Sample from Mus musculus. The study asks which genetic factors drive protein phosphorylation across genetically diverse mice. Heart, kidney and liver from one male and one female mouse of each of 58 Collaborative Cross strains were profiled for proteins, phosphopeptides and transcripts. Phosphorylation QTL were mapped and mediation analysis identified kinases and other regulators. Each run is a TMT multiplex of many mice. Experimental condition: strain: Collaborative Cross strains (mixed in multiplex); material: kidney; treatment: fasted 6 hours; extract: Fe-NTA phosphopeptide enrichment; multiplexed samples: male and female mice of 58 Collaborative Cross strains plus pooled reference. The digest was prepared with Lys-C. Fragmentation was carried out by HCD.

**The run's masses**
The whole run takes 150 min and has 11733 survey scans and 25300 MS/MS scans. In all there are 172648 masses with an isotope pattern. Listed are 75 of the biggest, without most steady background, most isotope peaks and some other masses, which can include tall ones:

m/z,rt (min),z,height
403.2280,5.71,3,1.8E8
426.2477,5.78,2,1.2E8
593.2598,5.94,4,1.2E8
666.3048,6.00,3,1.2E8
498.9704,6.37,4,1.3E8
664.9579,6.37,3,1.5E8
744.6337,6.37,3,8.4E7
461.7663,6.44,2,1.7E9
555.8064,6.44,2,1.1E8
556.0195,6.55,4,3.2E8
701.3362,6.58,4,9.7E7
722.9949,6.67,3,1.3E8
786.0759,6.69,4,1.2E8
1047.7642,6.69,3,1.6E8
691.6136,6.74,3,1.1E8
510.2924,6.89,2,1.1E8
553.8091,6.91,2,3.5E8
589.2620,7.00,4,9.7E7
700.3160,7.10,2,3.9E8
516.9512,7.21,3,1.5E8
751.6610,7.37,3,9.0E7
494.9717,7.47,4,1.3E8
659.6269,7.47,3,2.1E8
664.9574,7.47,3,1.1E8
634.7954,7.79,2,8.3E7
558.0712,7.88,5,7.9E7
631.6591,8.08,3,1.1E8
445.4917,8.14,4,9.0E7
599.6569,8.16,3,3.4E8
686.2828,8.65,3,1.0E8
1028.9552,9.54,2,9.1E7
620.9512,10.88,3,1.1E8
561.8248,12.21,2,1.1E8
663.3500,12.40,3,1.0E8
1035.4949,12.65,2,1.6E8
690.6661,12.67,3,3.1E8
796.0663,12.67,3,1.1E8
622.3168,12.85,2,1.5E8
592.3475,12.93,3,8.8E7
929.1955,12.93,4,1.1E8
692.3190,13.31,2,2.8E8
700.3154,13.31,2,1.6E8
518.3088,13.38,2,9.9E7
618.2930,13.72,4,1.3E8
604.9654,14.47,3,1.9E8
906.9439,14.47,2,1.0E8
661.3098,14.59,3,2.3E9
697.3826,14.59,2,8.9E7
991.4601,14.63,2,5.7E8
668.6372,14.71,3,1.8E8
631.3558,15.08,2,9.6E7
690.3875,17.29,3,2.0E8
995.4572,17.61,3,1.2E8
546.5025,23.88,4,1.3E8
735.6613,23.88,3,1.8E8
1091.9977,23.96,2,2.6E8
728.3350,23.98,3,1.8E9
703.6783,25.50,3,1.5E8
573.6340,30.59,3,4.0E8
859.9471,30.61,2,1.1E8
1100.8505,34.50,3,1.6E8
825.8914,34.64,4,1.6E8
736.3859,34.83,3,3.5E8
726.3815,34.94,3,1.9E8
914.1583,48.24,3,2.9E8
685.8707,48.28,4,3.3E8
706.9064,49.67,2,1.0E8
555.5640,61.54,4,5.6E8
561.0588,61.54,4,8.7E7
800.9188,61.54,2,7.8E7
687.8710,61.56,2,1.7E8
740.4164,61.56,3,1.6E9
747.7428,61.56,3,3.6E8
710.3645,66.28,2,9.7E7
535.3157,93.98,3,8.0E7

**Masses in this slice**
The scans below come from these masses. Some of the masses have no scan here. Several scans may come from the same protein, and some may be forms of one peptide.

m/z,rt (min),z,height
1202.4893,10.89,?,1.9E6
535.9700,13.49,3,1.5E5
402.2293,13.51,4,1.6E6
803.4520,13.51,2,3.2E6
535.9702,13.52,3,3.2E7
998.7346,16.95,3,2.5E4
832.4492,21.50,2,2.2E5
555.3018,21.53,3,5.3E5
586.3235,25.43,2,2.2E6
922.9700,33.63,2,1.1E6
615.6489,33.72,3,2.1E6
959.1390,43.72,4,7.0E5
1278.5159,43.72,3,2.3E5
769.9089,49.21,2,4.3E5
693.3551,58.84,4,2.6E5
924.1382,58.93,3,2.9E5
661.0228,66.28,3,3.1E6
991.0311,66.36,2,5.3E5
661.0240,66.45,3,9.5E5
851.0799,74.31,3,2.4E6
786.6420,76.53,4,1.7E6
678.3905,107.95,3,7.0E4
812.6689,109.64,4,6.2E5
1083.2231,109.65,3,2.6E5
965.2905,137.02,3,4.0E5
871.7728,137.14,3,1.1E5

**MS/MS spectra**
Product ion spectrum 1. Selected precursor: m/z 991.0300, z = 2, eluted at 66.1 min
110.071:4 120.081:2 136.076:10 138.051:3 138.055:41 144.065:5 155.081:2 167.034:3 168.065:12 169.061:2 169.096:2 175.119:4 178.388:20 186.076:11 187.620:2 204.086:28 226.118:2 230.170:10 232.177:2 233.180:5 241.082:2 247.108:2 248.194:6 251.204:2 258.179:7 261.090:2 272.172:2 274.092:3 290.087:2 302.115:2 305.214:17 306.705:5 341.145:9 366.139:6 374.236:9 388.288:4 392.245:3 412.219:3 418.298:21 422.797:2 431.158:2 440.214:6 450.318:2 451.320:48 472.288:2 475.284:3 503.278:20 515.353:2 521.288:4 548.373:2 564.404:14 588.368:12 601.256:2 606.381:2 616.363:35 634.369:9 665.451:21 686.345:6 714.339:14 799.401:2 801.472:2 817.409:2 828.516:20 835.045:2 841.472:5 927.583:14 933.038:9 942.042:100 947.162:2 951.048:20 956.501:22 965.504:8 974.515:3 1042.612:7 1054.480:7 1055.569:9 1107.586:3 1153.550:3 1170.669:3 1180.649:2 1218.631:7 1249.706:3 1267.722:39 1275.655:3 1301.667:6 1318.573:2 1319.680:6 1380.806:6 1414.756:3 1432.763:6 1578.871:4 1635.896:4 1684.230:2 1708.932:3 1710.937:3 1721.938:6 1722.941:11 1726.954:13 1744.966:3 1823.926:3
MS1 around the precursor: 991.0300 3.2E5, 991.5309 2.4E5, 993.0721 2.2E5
Matched peaks: y1 +K(tmtpro) at 451.320, y2 +I at 564.404, y3 +T at 665.451, y4 +Y at 828.516, y5 +V at 927.583, y6 +D at 1042.612, y7 +Q at 1170.669, y8 +P at 1267.722, y8++ at 634.369, y9 +L at 1380.806, b2 +(tmtpro)-S(ph)E at 601.256, b3 +L at 714.339, b6 +PQD at 1054.480, b7 +V at 1153.550, y8-H2O at 1249.706, b2-H3PO4 at 503.278, b3-H3PO4 at 616.363, b5-H3PO4 at 841.472, b6-H3PO4 at 956.501, b7-H3PO4 at 1055.569, b8-H3PO4 at 1218.631, b9-H3PO4 at 1319.680, b10-H3PO4 at 1432.763, a3 at 686.345, precursor-H3PO4++ at 942.042, int PQ at 226.118, int PQD at 341.145, int PQDV at 440.214, Imm-Y at 136.076, tag ion at 305.214
Ranking:
#1 (tmtpro)-S(ph)ELPQDVYTIK(tmtpro) [very high]
Source protein: Serine/threonine-protein phosphatase 2A 56 kDa regulatory subunit (Ppp2r5d, Q7TNL5)

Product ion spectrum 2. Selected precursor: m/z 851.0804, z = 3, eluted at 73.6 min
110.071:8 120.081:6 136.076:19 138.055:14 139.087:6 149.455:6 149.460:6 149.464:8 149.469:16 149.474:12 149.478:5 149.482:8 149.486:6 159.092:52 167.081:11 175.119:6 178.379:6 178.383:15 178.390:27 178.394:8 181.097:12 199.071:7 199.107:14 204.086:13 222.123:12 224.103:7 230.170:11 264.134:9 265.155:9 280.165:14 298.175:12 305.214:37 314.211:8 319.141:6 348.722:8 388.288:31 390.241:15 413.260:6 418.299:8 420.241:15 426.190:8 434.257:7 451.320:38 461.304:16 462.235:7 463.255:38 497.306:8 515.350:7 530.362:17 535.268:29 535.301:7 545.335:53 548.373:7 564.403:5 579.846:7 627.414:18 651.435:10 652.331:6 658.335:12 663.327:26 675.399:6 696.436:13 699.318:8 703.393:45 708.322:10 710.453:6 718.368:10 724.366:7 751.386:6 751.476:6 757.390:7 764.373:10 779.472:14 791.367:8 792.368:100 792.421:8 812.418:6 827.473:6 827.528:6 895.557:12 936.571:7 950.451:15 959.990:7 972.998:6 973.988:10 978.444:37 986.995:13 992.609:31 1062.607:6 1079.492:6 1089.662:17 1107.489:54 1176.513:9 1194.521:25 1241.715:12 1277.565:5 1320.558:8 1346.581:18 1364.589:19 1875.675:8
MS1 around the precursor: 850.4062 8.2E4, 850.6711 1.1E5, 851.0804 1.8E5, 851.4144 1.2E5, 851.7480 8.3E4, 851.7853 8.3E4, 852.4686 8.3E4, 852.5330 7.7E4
Matched peaks: y2 +VF at 265.155, y4 +PT at 463.255, y5 +K(tmtpro) at 895.557, y6 +P at 992.609, y7 +P at 1089.662, y7++ at 545.335, b1 +(tmtpro)-D at 420.241, b2 +D at 535.268, b3 +Q at 663.327, b4 +E at 792.368, b5 +W at 978.444, b6 +E at 1107.489, b7 +S at 1194.521, y8-H3PO4++ at 579.846, y14-H3PO4++ at 959.990, b7-H2O at 1176.513, b8-H2O at 1277.565, b9-H3PO4 at 1364.589, a4 at 764.373, a5 at 950.451, a6 at 1079.492, int PTV-H2O at 280.165, int PTV at 298.175, int PPK(tmtpro) at 627.414, int PK(tmtpro)PTV at 827.528, Imm-F at 120.081, Imm-W at 159.092, tag ion at 305.214
Ranking:
#1 (tmtpro)-DDQEWESTS(ph)PPK(tmtpro)PTVF [high]
Source protein: Death-associated protein 1 (Dap, Q91XC8)

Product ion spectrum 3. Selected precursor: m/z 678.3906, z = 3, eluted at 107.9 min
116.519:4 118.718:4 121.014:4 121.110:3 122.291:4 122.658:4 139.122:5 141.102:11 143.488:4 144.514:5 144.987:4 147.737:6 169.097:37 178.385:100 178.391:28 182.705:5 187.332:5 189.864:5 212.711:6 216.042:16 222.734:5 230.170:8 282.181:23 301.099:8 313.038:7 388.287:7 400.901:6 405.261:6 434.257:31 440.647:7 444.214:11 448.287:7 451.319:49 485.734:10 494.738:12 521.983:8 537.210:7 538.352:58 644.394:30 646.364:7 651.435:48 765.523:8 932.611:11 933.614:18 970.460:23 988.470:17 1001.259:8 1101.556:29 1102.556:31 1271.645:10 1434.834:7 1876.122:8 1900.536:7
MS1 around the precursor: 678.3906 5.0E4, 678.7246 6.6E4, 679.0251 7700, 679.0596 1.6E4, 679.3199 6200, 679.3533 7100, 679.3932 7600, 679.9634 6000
Matched peaks: y1 +K(tmtpro) at 451.319, y2 +S at 538.352, y3 +I at 651.435, y6 +PAI at 932.611, b1 +(tmtpro)-E at 434.257, b3 +PI at 644.394, b5 +Y(ph)T at 988.470, b6 +L at 1101.556, b5-H2O at 970.460, int LPA at 282.181, Imm-Y(ph) at 216.042, b6 isotope at 1102.556
Ranking:
#1 (tmtpro)-EPIY(ph)TLPAIISK(tmtpro) [very high]
Source protein: Rho GTPase-activating protein 42 (Arhgap42, B2RQE8)

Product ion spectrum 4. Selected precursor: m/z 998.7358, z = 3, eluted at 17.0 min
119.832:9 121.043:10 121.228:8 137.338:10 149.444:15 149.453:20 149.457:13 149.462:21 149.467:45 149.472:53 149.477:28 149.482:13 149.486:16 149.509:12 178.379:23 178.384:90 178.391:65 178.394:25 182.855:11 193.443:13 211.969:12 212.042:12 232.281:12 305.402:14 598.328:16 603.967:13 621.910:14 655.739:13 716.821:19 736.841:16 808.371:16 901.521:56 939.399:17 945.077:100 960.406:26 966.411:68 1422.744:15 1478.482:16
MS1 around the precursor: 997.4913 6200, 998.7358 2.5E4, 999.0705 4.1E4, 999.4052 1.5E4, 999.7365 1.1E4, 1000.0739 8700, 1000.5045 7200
Matched peaks: none made
Ranking: no peptide assigned

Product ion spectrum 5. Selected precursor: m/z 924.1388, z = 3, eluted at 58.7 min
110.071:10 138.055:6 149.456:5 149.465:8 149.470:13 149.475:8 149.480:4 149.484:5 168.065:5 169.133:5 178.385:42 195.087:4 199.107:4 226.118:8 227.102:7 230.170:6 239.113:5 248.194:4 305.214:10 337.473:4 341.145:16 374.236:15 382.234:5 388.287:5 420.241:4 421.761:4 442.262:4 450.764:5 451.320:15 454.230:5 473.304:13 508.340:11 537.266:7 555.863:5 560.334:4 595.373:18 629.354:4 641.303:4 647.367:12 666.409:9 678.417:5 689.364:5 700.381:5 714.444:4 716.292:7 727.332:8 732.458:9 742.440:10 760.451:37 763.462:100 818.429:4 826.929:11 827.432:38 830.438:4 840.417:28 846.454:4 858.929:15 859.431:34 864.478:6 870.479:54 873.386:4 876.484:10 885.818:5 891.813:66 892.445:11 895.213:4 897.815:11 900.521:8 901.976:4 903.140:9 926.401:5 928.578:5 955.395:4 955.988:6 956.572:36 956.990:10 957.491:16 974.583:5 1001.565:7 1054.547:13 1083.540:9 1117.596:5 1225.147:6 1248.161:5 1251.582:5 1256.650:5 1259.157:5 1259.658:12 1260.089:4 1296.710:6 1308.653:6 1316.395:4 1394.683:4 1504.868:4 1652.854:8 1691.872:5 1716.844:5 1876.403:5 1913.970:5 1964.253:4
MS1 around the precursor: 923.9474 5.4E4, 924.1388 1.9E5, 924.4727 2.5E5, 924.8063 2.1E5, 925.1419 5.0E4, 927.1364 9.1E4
Matched peaks: y1 +K(tmtpro) at 451.320, y2 +G at 508.340, y3 +S at 595.373, y4 +A at 666.409, y5 +P at 763.462, y5++ at 382.234, y6 +H at 900.521, y6++ at 450.764, y7 +T at 1001.565, y13 at 1716.844, y13++ at 858.929, y15++ +PV at 956.990, b7 at 1054.547, b10 +PQD at 1394.683, y13-CH4SO at 1652.854, y13-CH4SO++ at 826.929, b2-H3PO4 at 473.304, b3-H3PO4 at 560.334, b4-H3PO4 at 647.367, b4-H2O at 727.332, b5-H3PO4 at 760.451, b5-H2O at 840.417, b7-H3PO4 at 956.572, b10-H3PO4 at 1296.710, int PQD at 341.145, int PQDI at 454.230, int PVPQD at 537.266, int PQDIM(ox)D at 716.292, Imm-H at 110.071, tag ion at 305.214, y15++ isotope at 957.491
Ranking:
#1 (tmtpro)-S(ph)VSSIPVPQDIM(ox)DTHPASGK(tmtpro) [high]
#2 (tmtpro)-SVS(ph)SIPVPQDIM(ox)DTHPASGK(tmtpro) [very low]
Source protein: Autophagy-related protein 16-1 (Atg16l1, Q8C0J2)

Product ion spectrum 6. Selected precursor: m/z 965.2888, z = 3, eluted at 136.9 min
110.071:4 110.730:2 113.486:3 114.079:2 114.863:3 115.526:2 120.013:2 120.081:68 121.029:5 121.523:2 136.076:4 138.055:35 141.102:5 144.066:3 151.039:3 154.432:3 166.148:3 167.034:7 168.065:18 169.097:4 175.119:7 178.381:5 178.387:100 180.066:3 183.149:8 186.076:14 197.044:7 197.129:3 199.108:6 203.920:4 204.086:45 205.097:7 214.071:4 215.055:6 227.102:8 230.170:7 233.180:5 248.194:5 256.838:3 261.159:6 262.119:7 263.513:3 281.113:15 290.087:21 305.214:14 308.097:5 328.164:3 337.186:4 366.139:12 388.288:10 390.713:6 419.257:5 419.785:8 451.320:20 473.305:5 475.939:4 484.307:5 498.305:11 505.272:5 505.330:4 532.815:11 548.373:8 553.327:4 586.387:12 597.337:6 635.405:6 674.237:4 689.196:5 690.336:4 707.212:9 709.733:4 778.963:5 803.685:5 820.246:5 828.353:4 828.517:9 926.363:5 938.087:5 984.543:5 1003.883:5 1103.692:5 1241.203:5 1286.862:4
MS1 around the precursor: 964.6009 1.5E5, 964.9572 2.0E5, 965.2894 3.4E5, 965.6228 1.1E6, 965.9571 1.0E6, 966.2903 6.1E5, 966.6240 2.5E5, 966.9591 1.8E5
Matched peaks: none made
Ranking: not identified

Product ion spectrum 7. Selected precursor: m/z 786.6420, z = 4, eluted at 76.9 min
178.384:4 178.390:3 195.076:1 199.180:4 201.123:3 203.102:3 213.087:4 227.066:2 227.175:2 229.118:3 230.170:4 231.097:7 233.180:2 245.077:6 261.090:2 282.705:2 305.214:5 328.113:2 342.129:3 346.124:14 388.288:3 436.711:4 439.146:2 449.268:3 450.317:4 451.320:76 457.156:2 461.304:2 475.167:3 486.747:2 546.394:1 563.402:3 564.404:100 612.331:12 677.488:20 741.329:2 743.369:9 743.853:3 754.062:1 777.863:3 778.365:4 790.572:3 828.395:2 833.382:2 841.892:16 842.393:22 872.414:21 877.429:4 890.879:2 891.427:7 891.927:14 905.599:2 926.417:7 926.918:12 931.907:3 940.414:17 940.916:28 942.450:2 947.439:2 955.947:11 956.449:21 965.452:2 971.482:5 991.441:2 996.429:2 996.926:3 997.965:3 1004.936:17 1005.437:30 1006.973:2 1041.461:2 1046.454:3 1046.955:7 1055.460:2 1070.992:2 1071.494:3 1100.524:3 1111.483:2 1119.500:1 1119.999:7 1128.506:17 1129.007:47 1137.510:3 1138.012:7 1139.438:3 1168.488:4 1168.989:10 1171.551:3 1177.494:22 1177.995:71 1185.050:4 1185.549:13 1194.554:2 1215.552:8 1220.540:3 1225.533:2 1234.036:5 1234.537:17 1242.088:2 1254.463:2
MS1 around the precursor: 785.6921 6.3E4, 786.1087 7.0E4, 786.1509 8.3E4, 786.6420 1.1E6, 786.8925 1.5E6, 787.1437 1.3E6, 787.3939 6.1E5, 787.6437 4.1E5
Matched peaks: y1 +K(tmtpro) at 451.320, y2 +L at 564.404, y2++ at 282.705, y3 +I at 677.488, y4 +L at 790.572, y5 +D at 905.599, b2 +(tmtpro)-GS at 449.268, b3 +Y at 612.331, b4 +M at 743.369, b5 +E at 872.414, b6 +V at 971.482, b7 +E at 1100.524, b8 +D at 1215.552, b12++ at 890.879, b13++ +V at 940.414, b14++ +E at 1004.936, b15++ +T at 1055.460, b17++ +ED at 1177.494, b18++ +L at 1234.036, y2-H2O at 546.394, b11-H3PO4++ at 777.863, b12-H3PO4++ at 841.892, b13-H3PO4++ at 891.427, b13-NH3++ at 931.907, b14-H3PO4++ at 955.947, b14-NH3++ at 996.429, b15-H2O++ at 1046.454, b15-NH3++ at 1046.955, b16-H3PO4++ at 1070.992, b17-H3PO4++ at 1128.506, b17-H2O++ at 1168.488, b17-NH3++ at 1168.989, b18-H3PO4++ at 1185.050, b18-NH3++ at 1225.533, int LI-CO at 199.180, int EV-CO at 201.123, int ET-CO at 203.102, int ET-H2O at 213.087, int ED-H2O at 227.066, int LI at 227.175, int EV at 229.118, int ET at 231.097, int ED at 245.077, int ME at 261.090, int TED-H2O at 328.113, int TED at 346.124, int ETED at 475.167, tag ion at 305.214, b11-H3PO4++ isotope at 778.365, b12-H3PO4++ isotope at 842.393, b13-H3PO4++ isotope at 891.927, b13++ isotope at 940.916, b14-H3PO4++ isotope at 956.449, b14-NH3++ isotope at 996.926, b14++ isotope at 1005.437, b16-H3PO4++ isotope at 1071.494
Ranking:
#1 (tmtpro)-GSYMEVEDNRS(ph)QVETEDLILK(tmtpro) [very high]
Source protein: Aquaporin-4 (Aqp4, A0A5F8MQ17)

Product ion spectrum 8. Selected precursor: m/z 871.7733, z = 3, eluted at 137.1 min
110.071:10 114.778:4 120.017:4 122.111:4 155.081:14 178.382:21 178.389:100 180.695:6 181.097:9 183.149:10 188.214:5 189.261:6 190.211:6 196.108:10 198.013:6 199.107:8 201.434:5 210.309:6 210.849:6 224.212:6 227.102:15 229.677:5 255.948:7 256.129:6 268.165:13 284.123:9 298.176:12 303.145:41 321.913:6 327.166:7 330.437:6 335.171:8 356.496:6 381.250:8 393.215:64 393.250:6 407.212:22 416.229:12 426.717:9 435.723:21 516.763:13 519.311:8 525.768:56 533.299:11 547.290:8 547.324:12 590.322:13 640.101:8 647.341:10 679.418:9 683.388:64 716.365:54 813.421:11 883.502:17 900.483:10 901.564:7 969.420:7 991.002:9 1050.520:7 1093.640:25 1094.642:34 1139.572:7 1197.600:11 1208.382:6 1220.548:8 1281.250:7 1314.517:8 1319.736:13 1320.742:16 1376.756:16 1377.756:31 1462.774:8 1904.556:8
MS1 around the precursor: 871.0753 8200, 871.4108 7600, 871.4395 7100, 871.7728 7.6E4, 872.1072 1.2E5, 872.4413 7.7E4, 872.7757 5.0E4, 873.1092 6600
Matched peaks: y2 +HF at 303.145, y3 +L at 416.229, y6 +PGI at 683.388, y8 +SL at 883.502, y10 +PL at 1093.640, y10++ at 547.324, y12 +PE at 1319.736, y13 +G at 1376.756, y18++ at 900.483, b4 at 533.299, b5 +G at 590.322, b6 +G at 647.341, b7-H3PO4 at 716.365, b8-H3PO4 at 813.421, b12-H3PO4 at 1139.572, int GPT at 256.129, int LPG at 268.165, int GPE at 284.123, int PLS at 298.176, int GPTA at 327.166, int LPGI at 381.250, Imm-H at 110.071, y12 isotope at 1320.742
Ranking:
#1 (tmtpro)-GGGGGGS(ph)PGPTAGPEPLSLPGILHF [very high]
Source protein: Striatin-4 (Strn4, P58404)

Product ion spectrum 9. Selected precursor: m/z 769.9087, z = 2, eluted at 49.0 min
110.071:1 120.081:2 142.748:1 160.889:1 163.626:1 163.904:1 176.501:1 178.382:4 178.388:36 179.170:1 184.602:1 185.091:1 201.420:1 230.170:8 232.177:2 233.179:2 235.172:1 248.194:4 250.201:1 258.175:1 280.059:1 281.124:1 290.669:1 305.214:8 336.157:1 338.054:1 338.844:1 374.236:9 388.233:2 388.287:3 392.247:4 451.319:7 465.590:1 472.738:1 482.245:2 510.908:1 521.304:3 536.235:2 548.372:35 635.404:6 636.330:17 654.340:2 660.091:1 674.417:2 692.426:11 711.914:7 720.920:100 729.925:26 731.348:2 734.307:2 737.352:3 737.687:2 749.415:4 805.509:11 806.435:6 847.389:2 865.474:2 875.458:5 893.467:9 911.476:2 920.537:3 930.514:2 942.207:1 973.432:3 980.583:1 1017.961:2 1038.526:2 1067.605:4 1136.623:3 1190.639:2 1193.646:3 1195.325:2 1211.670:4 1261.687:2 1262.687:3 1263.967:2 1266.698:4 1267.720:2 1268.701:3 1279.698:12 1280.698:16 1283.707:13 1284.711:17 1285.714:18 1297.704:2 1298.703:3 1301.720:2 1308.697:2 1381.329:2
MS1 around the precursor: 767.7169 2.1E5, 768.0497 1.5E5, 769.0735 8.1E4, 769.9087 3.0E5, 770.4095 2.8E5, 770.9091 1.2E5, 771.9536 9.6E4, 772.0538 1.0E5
Matched peaks: y1 +K(tmtpro) at 451.319, y2 +P at 548.372, y3 +S at 635.404, y4 +G at 692.426, y5 +L at 805.509, y6 +D at 920.537, y7 +F at 1067.605, b3 +(tmtpro)-S(ph)FD at 734.307, b4 +L at 847.389, y4-H2O at 674.417, b2-H3PO4 at 521.304, b3-H3PO4 at 636.330, b4-H3PO4 at 749.415, b5-H3PO4 at 806.435, b6-H3PO4 at 893.467, b6-H2O at 973.432, precursor-H3PO4++ at 720.920, int SP at 185.091, Imm-F at 120.081, tag ion at 305.214
Ranking:
#1 (tmtpro)-S(ph)FDLGSPK(tmtpro) [very high]
Source protein: Kalirin (Kalrn, A2CG49)

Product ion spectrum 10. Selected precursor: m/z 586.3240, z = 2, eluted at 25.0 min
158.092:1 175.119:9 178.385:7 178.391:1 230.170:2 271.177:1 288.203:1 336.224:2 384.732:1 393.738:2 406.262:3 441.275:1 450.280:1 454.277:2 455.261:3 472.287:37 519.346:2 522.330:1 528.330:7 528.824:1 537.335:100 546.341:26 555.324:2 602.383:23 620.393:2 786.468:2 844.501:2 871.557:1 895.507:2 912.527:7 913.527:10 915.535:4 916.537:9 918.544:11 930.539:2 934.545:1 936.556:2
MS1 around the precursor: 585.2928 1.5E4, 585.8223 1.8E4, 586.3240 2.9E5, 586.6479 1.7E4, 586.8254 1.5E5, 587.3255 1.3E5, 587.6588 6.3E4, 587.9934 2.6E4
Matched peaks: none made
Ranking: unidentified

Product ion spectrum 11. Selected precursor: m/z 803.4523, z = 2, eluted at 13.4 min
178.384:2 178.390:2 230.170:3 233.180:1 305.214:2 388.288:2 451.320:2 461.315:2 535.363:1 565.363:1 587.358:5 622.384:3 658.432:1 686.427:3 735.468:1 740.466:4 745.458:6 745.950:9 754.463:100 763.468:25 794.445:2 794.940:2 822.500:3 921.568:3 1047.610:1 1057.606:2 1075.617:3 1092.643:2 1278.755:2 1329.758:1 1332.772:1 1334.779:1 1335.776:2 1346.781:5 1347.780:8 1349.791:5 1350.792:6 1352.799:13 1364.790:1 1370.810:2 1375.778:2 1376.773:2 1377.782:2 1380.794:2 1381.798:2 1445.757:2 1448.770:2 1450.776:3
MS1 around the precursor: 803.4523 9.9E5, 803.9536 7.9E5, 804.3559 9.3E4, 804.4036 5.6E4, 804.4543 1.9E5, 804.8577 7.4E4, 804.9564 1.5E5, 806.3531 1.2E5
Matched peaks: y1 +K(tmtpro) at 451.320, y2 +N at 565.363, y3 +G at 622.384, y4 +L at 735.468, y5 +S at 822.500, y6 +V at 921.568, b1 +(tmtpro)-R at 461.315, y8-H3PO4 at 1047.610, b3-H3PO4 at 587.358, b4-H3PO4 at 686.427, b8-H3PO4 at 1057.606, precursor-H3PO4++ at 754.463, precursor-H2O++ at 794.445, precursor-NH3++ at 794.940, tag ion at 305.214
Ranking:
#1 (tmtpro)-RGS(ph)VSLGNK(tmtpro) [very high]
Source protein: Sorbitol dehydrogenase (Sord, Q64442)

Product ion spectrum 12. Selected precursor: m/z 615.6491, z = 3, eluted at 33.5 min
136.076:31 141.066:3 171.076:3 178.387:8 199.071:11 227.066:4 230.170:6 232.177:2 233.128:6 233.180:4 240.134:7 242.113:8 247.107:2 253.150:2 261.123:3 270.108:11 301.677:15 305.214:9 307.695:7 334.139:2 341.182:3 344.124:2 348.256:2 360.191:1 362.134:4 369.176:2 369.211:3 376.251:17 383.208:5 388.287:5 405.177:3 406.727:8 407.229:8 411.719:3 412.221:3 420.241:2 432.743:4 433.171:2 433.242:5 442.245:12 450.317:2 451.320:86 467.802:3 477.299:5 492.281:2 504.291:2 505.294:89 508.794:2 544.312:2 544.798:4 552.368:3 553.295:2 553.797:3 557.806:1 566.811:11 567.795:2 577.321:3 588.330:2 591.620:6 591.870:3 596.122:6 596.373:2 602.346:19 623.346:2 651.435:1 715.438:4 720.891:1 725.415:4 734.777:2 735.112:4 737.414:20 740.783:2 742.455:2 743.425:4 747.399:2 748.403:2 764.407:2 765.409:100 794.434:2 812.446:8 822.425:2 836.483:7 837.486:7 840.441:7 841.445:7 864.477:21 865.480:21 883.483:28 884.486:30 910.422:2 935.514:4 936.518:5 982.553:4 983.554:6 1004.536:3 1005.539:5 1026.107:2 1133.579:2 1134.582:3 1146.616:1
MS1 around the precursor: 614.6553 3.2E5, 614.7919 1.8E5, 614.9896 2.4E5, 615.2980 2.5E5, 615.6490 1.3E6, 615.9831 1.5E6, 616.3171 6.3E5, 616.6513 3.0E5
Matched peaks: y1 +K(tmtpro) at 451.320, y2++ +Y at 307.695, y3 +E at 743.425, y4 +S(ph) at 910.422, b1 +(tmtpro)-A at 376.251, b2 +E at 505.294, b3 +P at 602.346, b4 +Y at 765.409, b5 +V at 864.477, b6 +A at 935.514, y2-H2O at 596.373, y3-H2O at 725.415, y4-H3PO4 at 812.446, y4-H3PO4++ at 406.727, y5-H3PO4 at 883.483, y5-H3PO4++ at 442.245, y6-H3PO4 at 982.553, b4-H2O at 747.399, b7-H3PO4 at 1004.536, b8-H3PO4 at 1133.579, a1 at 348.256, a2 at 477.299, a4 at 737.414, a5 at 836.483, int PY-CO at 233.128, int PY at 261.123, int PYV at 360.191, Imm-Y at 136.076, tag ion at 305.214, y4-H3PO4++ isotope at 407.229, a5 isotope at 837.486, b5 isotope at 865.480, y5-H3PO4 isotope at 884.486
Ranking:
#1 (tmtpro)-AEPYVAS(ph)EYK(tmtpro) [very high]
Source protein: Dedicator of cytokinesis protein 9 (Dock9, Q8BIK4)

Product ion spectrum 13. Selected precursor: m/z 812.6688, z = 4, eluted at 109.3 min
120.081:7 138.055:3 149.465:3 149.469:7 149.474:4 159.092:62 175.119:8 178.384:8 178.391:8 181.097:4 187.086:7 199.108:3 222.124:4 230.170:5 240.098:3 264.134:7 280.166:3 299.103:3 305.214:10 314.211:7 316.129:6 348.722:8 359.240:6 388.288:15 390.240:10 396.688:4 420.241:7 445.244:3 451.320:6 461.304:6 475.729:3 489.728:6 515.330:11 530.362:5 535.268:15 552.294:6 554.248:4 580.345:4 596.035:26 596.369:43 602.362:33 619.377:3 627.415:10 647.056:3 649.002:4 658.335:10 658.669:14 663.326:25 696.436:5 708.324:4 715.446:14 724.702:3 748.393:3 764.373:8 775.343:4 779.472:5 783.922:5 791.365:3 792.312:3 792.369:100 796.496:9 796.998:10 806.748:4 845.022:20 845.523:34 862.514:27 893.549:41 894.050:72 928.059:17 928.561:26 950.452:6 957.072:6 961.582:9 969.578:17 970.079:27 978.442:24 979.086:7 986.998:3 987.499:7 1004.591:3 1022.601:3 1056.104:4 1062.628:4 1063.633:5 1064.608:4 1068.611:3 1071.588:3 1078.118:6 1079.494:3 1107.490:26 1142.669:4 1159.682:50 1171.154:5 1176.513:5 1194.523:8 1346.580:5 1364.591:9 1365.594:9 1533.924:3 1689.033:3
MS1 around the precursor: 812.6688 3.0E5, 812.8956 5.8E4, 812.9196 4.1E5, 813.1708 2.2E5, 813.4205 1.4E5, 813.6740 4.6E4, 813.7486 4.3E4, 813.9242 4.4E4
Against scan 2, the neutral mass is about 696.43 Da heavier. The peaks in common include scan 2's b1, b2, b3, b4, b5, b6 and b7. Moved by the same mass, divided by the ion's charge: that scan's y2 to 961.582 (y9 here), y4 to 1159.682 (y11 here), y6 to 1689.033 (y13 here), y7++ to 893.549 (y14++ here).
Matched peaks: y1 +R at 175.119, y3 +IA at 359.240, y5 +GV at 515.330, y6 +S at 602.362, y7 +I at 715.446, y8 +F at 862.514, y9 +V at 961.582, y10 +T at 1062.628, y11 +P at 1159.682, y11++ at 580.345, y12++ +K(tmtpro) at 796.496, y13 +P at 1689.033, y13++ at 845.022, y14++ +P at 893.549, y14+++ at 596.035, b1 +(tmtpro)-D at 420.241, b2 +D at 535.268, b3 +Q at 663.326, b4 +E at 792.369, b5 +W at 978.442, b6 +E at 1107.490, b7 +S at 1194.523, y15-H3PO4++ at 928.059, b4-NH3 at 775.343, b7-H2O at 1176.513, b9-H3PO4 at 1364.591, a4 at 764.373, a5 at 950.452, a6 at 1079.494, int PT-H2O at 181.097, int PT at 199.108, int EW at 316.129, int PTVF at 445.244, int PK(tmtpro) at 530.362, int PPK(tmtpro) at 627.415, Imm-F at 120.081, Imm-W at 159.092, tag ion at 305.214, y14+++ isotope at 596.369, y12++ isotope at 796.998, y13++ isotope at 845.523, y14++ isotope at 894.050, y15-H3PO4++ isotope at 928.561, y10 isotope at 1063.633, b9-H3PO4 isotope at 1365.594
Ranking:
#1 (tmtpro)-DDQEWESTS(ph)PPK(tmtpro)PTVFISGVIAR [very high]
Source protein: Death-associated protein 1 (Dap, Q91XC8)

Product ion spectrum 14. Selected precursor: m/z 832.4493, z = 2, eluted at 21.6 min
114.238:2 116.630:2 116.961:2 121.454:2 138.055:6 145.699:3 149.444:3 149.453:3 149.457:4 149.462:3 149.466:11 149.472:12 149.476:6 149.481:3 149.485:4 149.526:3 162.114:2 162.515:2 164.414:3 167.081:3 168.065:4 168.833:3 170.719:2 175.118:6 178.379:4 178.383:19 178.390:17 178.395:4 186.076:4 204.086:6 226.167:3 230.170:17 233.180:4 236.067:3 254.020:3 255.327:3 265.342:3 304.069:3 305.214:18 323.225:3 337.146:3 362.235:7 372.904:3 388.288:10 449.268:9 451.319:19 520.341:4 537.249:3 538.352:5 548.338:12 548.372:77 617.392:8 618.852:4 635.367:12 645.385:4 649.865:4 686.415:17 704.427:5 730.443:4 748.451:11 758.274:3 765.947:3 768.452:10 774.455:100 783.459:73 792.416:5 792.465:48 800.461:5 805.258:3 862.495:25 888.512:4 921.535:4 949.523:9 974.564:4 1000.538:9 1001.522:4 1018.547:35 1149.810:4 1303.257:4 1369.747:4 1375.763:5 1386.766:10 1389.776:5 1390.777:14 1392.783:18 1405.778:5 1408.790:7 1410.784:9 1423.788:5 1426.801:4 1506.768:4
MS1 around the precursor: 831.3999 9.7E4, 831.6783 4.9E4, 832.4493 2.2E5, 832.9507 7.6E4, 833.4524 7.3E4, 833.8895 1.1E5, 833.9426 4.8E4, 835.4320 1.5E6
Matched peaks: y1 +K(tmtpro) at 451.319, y2 +P at 548.372, b1 +(tmtpro)-G at 362.235, b2 +S at 449.268, b3 +V at 548.338, b4 +S at 635.367, b5 +L at 748.451, b6 +N at 862.495, b7 +S at 949.523, y3-H3PO4 at 617.392, y4-H3PO4 at 704.427, b5-H2O at 730.443, b8-H3PO4 at 1018.547, a3 at 520.341, a7 at 921.535, precursor-H3PO4++ at 783.459, tag ion at 305.214
Ranking:
#1 (tmtpro)-GSVSLNSS(ph)PK(tmtpro) [very high]
Source protein: Mitogen-activated protein kinase kinase kinase 20 (Map3k20, Q9ESL4)

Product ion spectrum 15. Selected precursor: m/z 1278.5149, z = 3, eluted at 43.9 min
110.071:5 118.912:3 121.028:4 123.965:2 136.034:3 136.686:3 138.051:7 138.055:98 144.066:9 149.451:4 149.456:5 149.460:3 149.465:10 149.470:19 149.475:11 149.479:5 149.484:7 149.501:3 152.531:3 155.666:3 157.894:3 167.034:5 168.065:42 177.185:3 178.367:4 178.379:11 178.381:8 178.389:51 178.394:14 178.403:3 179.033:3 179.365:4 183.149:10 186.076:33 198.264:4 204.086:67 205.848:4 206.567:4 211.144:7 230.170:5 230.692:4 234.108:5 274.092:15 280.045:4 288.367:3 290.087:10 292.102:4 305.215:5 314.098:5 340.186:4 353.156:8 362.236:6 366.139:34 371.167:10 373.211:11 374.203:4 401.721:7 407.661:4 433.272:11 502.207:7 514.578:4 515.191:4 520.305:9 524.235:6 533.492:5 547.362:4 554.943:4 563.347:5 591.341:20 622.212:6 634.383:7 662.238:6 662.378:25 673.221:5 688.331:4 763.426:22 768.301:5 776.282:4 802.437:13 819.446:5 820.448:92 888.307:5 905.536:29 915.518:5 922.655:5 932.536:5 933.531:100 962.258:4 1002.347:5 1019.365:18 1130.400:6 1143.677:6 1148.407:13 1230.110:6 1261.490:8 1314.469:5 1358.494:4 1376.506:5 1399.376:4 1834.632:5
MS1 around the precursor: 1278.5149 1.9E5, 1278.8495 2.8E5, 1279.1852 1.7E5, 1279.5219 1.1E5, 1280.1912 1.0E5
Matched peaks: y2 +TN at 234.108, y3 +H at 371.167, y4 +M at 502.207, y5 +C(cam) at 662.238, y6 +N at 776.282, y8 +NE at 1019.365, y9 +E at 1148.407, y10 +L at 1261.490, y11 +D at 1376.506, b1 +(tmtpro)-G at 362.236, b2 +A at 433.272, b3 +S at 520.305, b4 +A at 591.341, b5 +A at 662.378, b6 +T at 763.426, b7 +G at 820.448, b8 +I at 933.531, b10 +PL at 1143.677, y3-H2O at 353.156, y8-NH3 at 1002.347, y9-H2O at 1130.400, b7-H2O at 802.437, b8-H2O at 915.518, a4 at 563.347, a5 at 634.383, a8 at 905.536, int PLE at 340.186, int PLES(ph)D at 622.212, Imm-H at 110.071, tag ion at 305.215
Ranking:
#1 (tmtpro)-GASAATGIPLES(ph)DEDSNDNDNDLENENC(cam)MHTN [high]
Source protein: Ubiquitin carboxyl-terminal hydrolase 15 (Usp15, Q8R5H1)

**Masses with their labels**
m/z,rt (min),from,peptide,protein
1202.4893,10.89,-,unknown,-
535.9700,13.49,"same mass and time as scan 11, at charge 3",(tmtpro)-RGS(ph)VSLGNK(tmtpro),Sord
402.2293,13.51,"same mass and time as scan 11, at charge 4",(tmtpro)-RGS(ph)VSLGNK(tmtpro),Sord
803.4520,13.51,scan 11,(tmtpro)-RGS(ph)VSLGNK(tmtpro),Sord
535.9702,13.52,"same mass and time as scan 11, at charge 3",(tmtpro)-RGS(ph)VSLGNK(tmtpro),Sord
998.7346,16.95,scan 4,unknown,-
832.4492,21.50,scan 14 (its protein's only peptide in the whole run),(tmtpro)-GSVSLNSS(ph)PK(tmtpro),Map3k20 (rests on one peptide)
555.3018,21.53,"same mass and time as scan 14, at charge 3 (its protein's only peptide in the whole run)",(tmtpro)-GSVSLNSS(ph)PK(tmtpro),Map3k20 (rests on one peptide)
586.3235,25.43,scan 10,unknown,-
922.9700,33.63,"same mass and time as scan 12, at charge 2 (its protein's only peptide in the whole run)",(tmtpro)-AEPYVAS(ph)EYK(tmtpro),Dock9 (rests on one peptide)
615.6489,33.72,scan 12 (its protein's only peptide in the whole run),(tmtpro)-AEPYVAS(ph)EYK(tmtpro),Dock9 (rests on one peptide)
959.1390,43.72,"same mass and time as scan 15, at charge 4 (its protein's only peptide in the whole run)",(tmtpro)-GASAATGIPLES(ph)DEDSNDNDNDLENENC(cam)MHTN,Usp15 (rests on one peptide)
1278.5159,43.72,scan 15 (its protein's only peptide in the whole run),(tmtpro)-GASAATGIPLES(ph)DEDSNDNDNDLENENC(cam)MHTN,Usp15 (rests on one peptide)
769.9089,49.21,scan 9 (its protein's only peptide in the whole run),(tmtpro)-S(ph)FDLGSPK(tmtpro),Kalrn (rests on one peptide)
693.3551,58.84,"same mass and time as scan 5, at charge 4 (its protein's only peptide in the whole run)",(tmtpro)-S(ph)VSSIPVPQDIM(ox)DTHPASGK(tmtpro) (site uncertain),Atg16l1 (rests on one peptide)
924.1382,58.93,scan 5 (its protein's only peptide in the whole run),(tmtpro)-S(ph)VSSIPVPQDIM(ox)DTHPASGK(tmtpro) (site uncertain),Atg16l1 (rests on one peptide)
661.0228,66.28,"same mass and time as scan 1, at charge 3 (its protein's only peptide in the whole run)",(tmtpro)-S(ph)ELPQDVYTIK(tmtpro),Ppp2r5d (rests on one peptide)
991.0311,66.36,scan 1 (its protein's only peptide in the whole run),(tmtpro)-S(ph)ELPQDVYTIK(tmtpro),Ppp2r5d (rests on one peptide)
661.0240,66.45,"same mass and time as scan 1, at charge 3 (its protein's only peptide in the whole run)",(tmtpro)-S(ph)ELPQDVYTIK(tmtpro),Ppp2r5d (rests on one peptide)
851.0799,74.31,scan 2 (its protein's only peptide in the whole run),(tmtpro)-DDQEWESTS(ph)PPK(tmtpro)PTVF,Dap (rests on one peptide)
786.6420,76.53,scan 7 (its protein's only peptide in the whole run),(tmtpro)-GSYMEVEDNRS(ph)QVETEDLILK(tmtpro),Aqp4 (rests on one peptide)
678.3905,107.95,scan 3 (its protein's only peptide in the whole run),(tmtpro)-EPIY(ph)TLPAIISK(tmtpro),Arhgap42 (rests on one peptide)
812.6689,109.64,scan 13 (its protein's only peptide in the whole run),(tmtpro)-DDQEWESTS(ph)PPK(tmtpro)PTVFISGVIAR,Dap (rests on one peptide)
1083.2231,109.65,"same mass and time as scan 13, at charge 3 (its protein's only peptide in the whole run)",(tmtpro)-DDQEWESTS(ph)PPK(tmtpro)PTVFISGVIAR,Dap (rests on one peptide)
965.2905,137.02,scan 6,unknown,-
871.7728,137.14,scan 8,(tmtpro)-GGGGGGS(ph)PGPTAGPEPLSLPGILHF,Strn4

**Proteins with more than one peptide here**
- Scans 2 and 13: 2 peptides of Death-associated protein 1 (Dap, Q91XC8). These scans cover residues 43-65 of its 102 residues.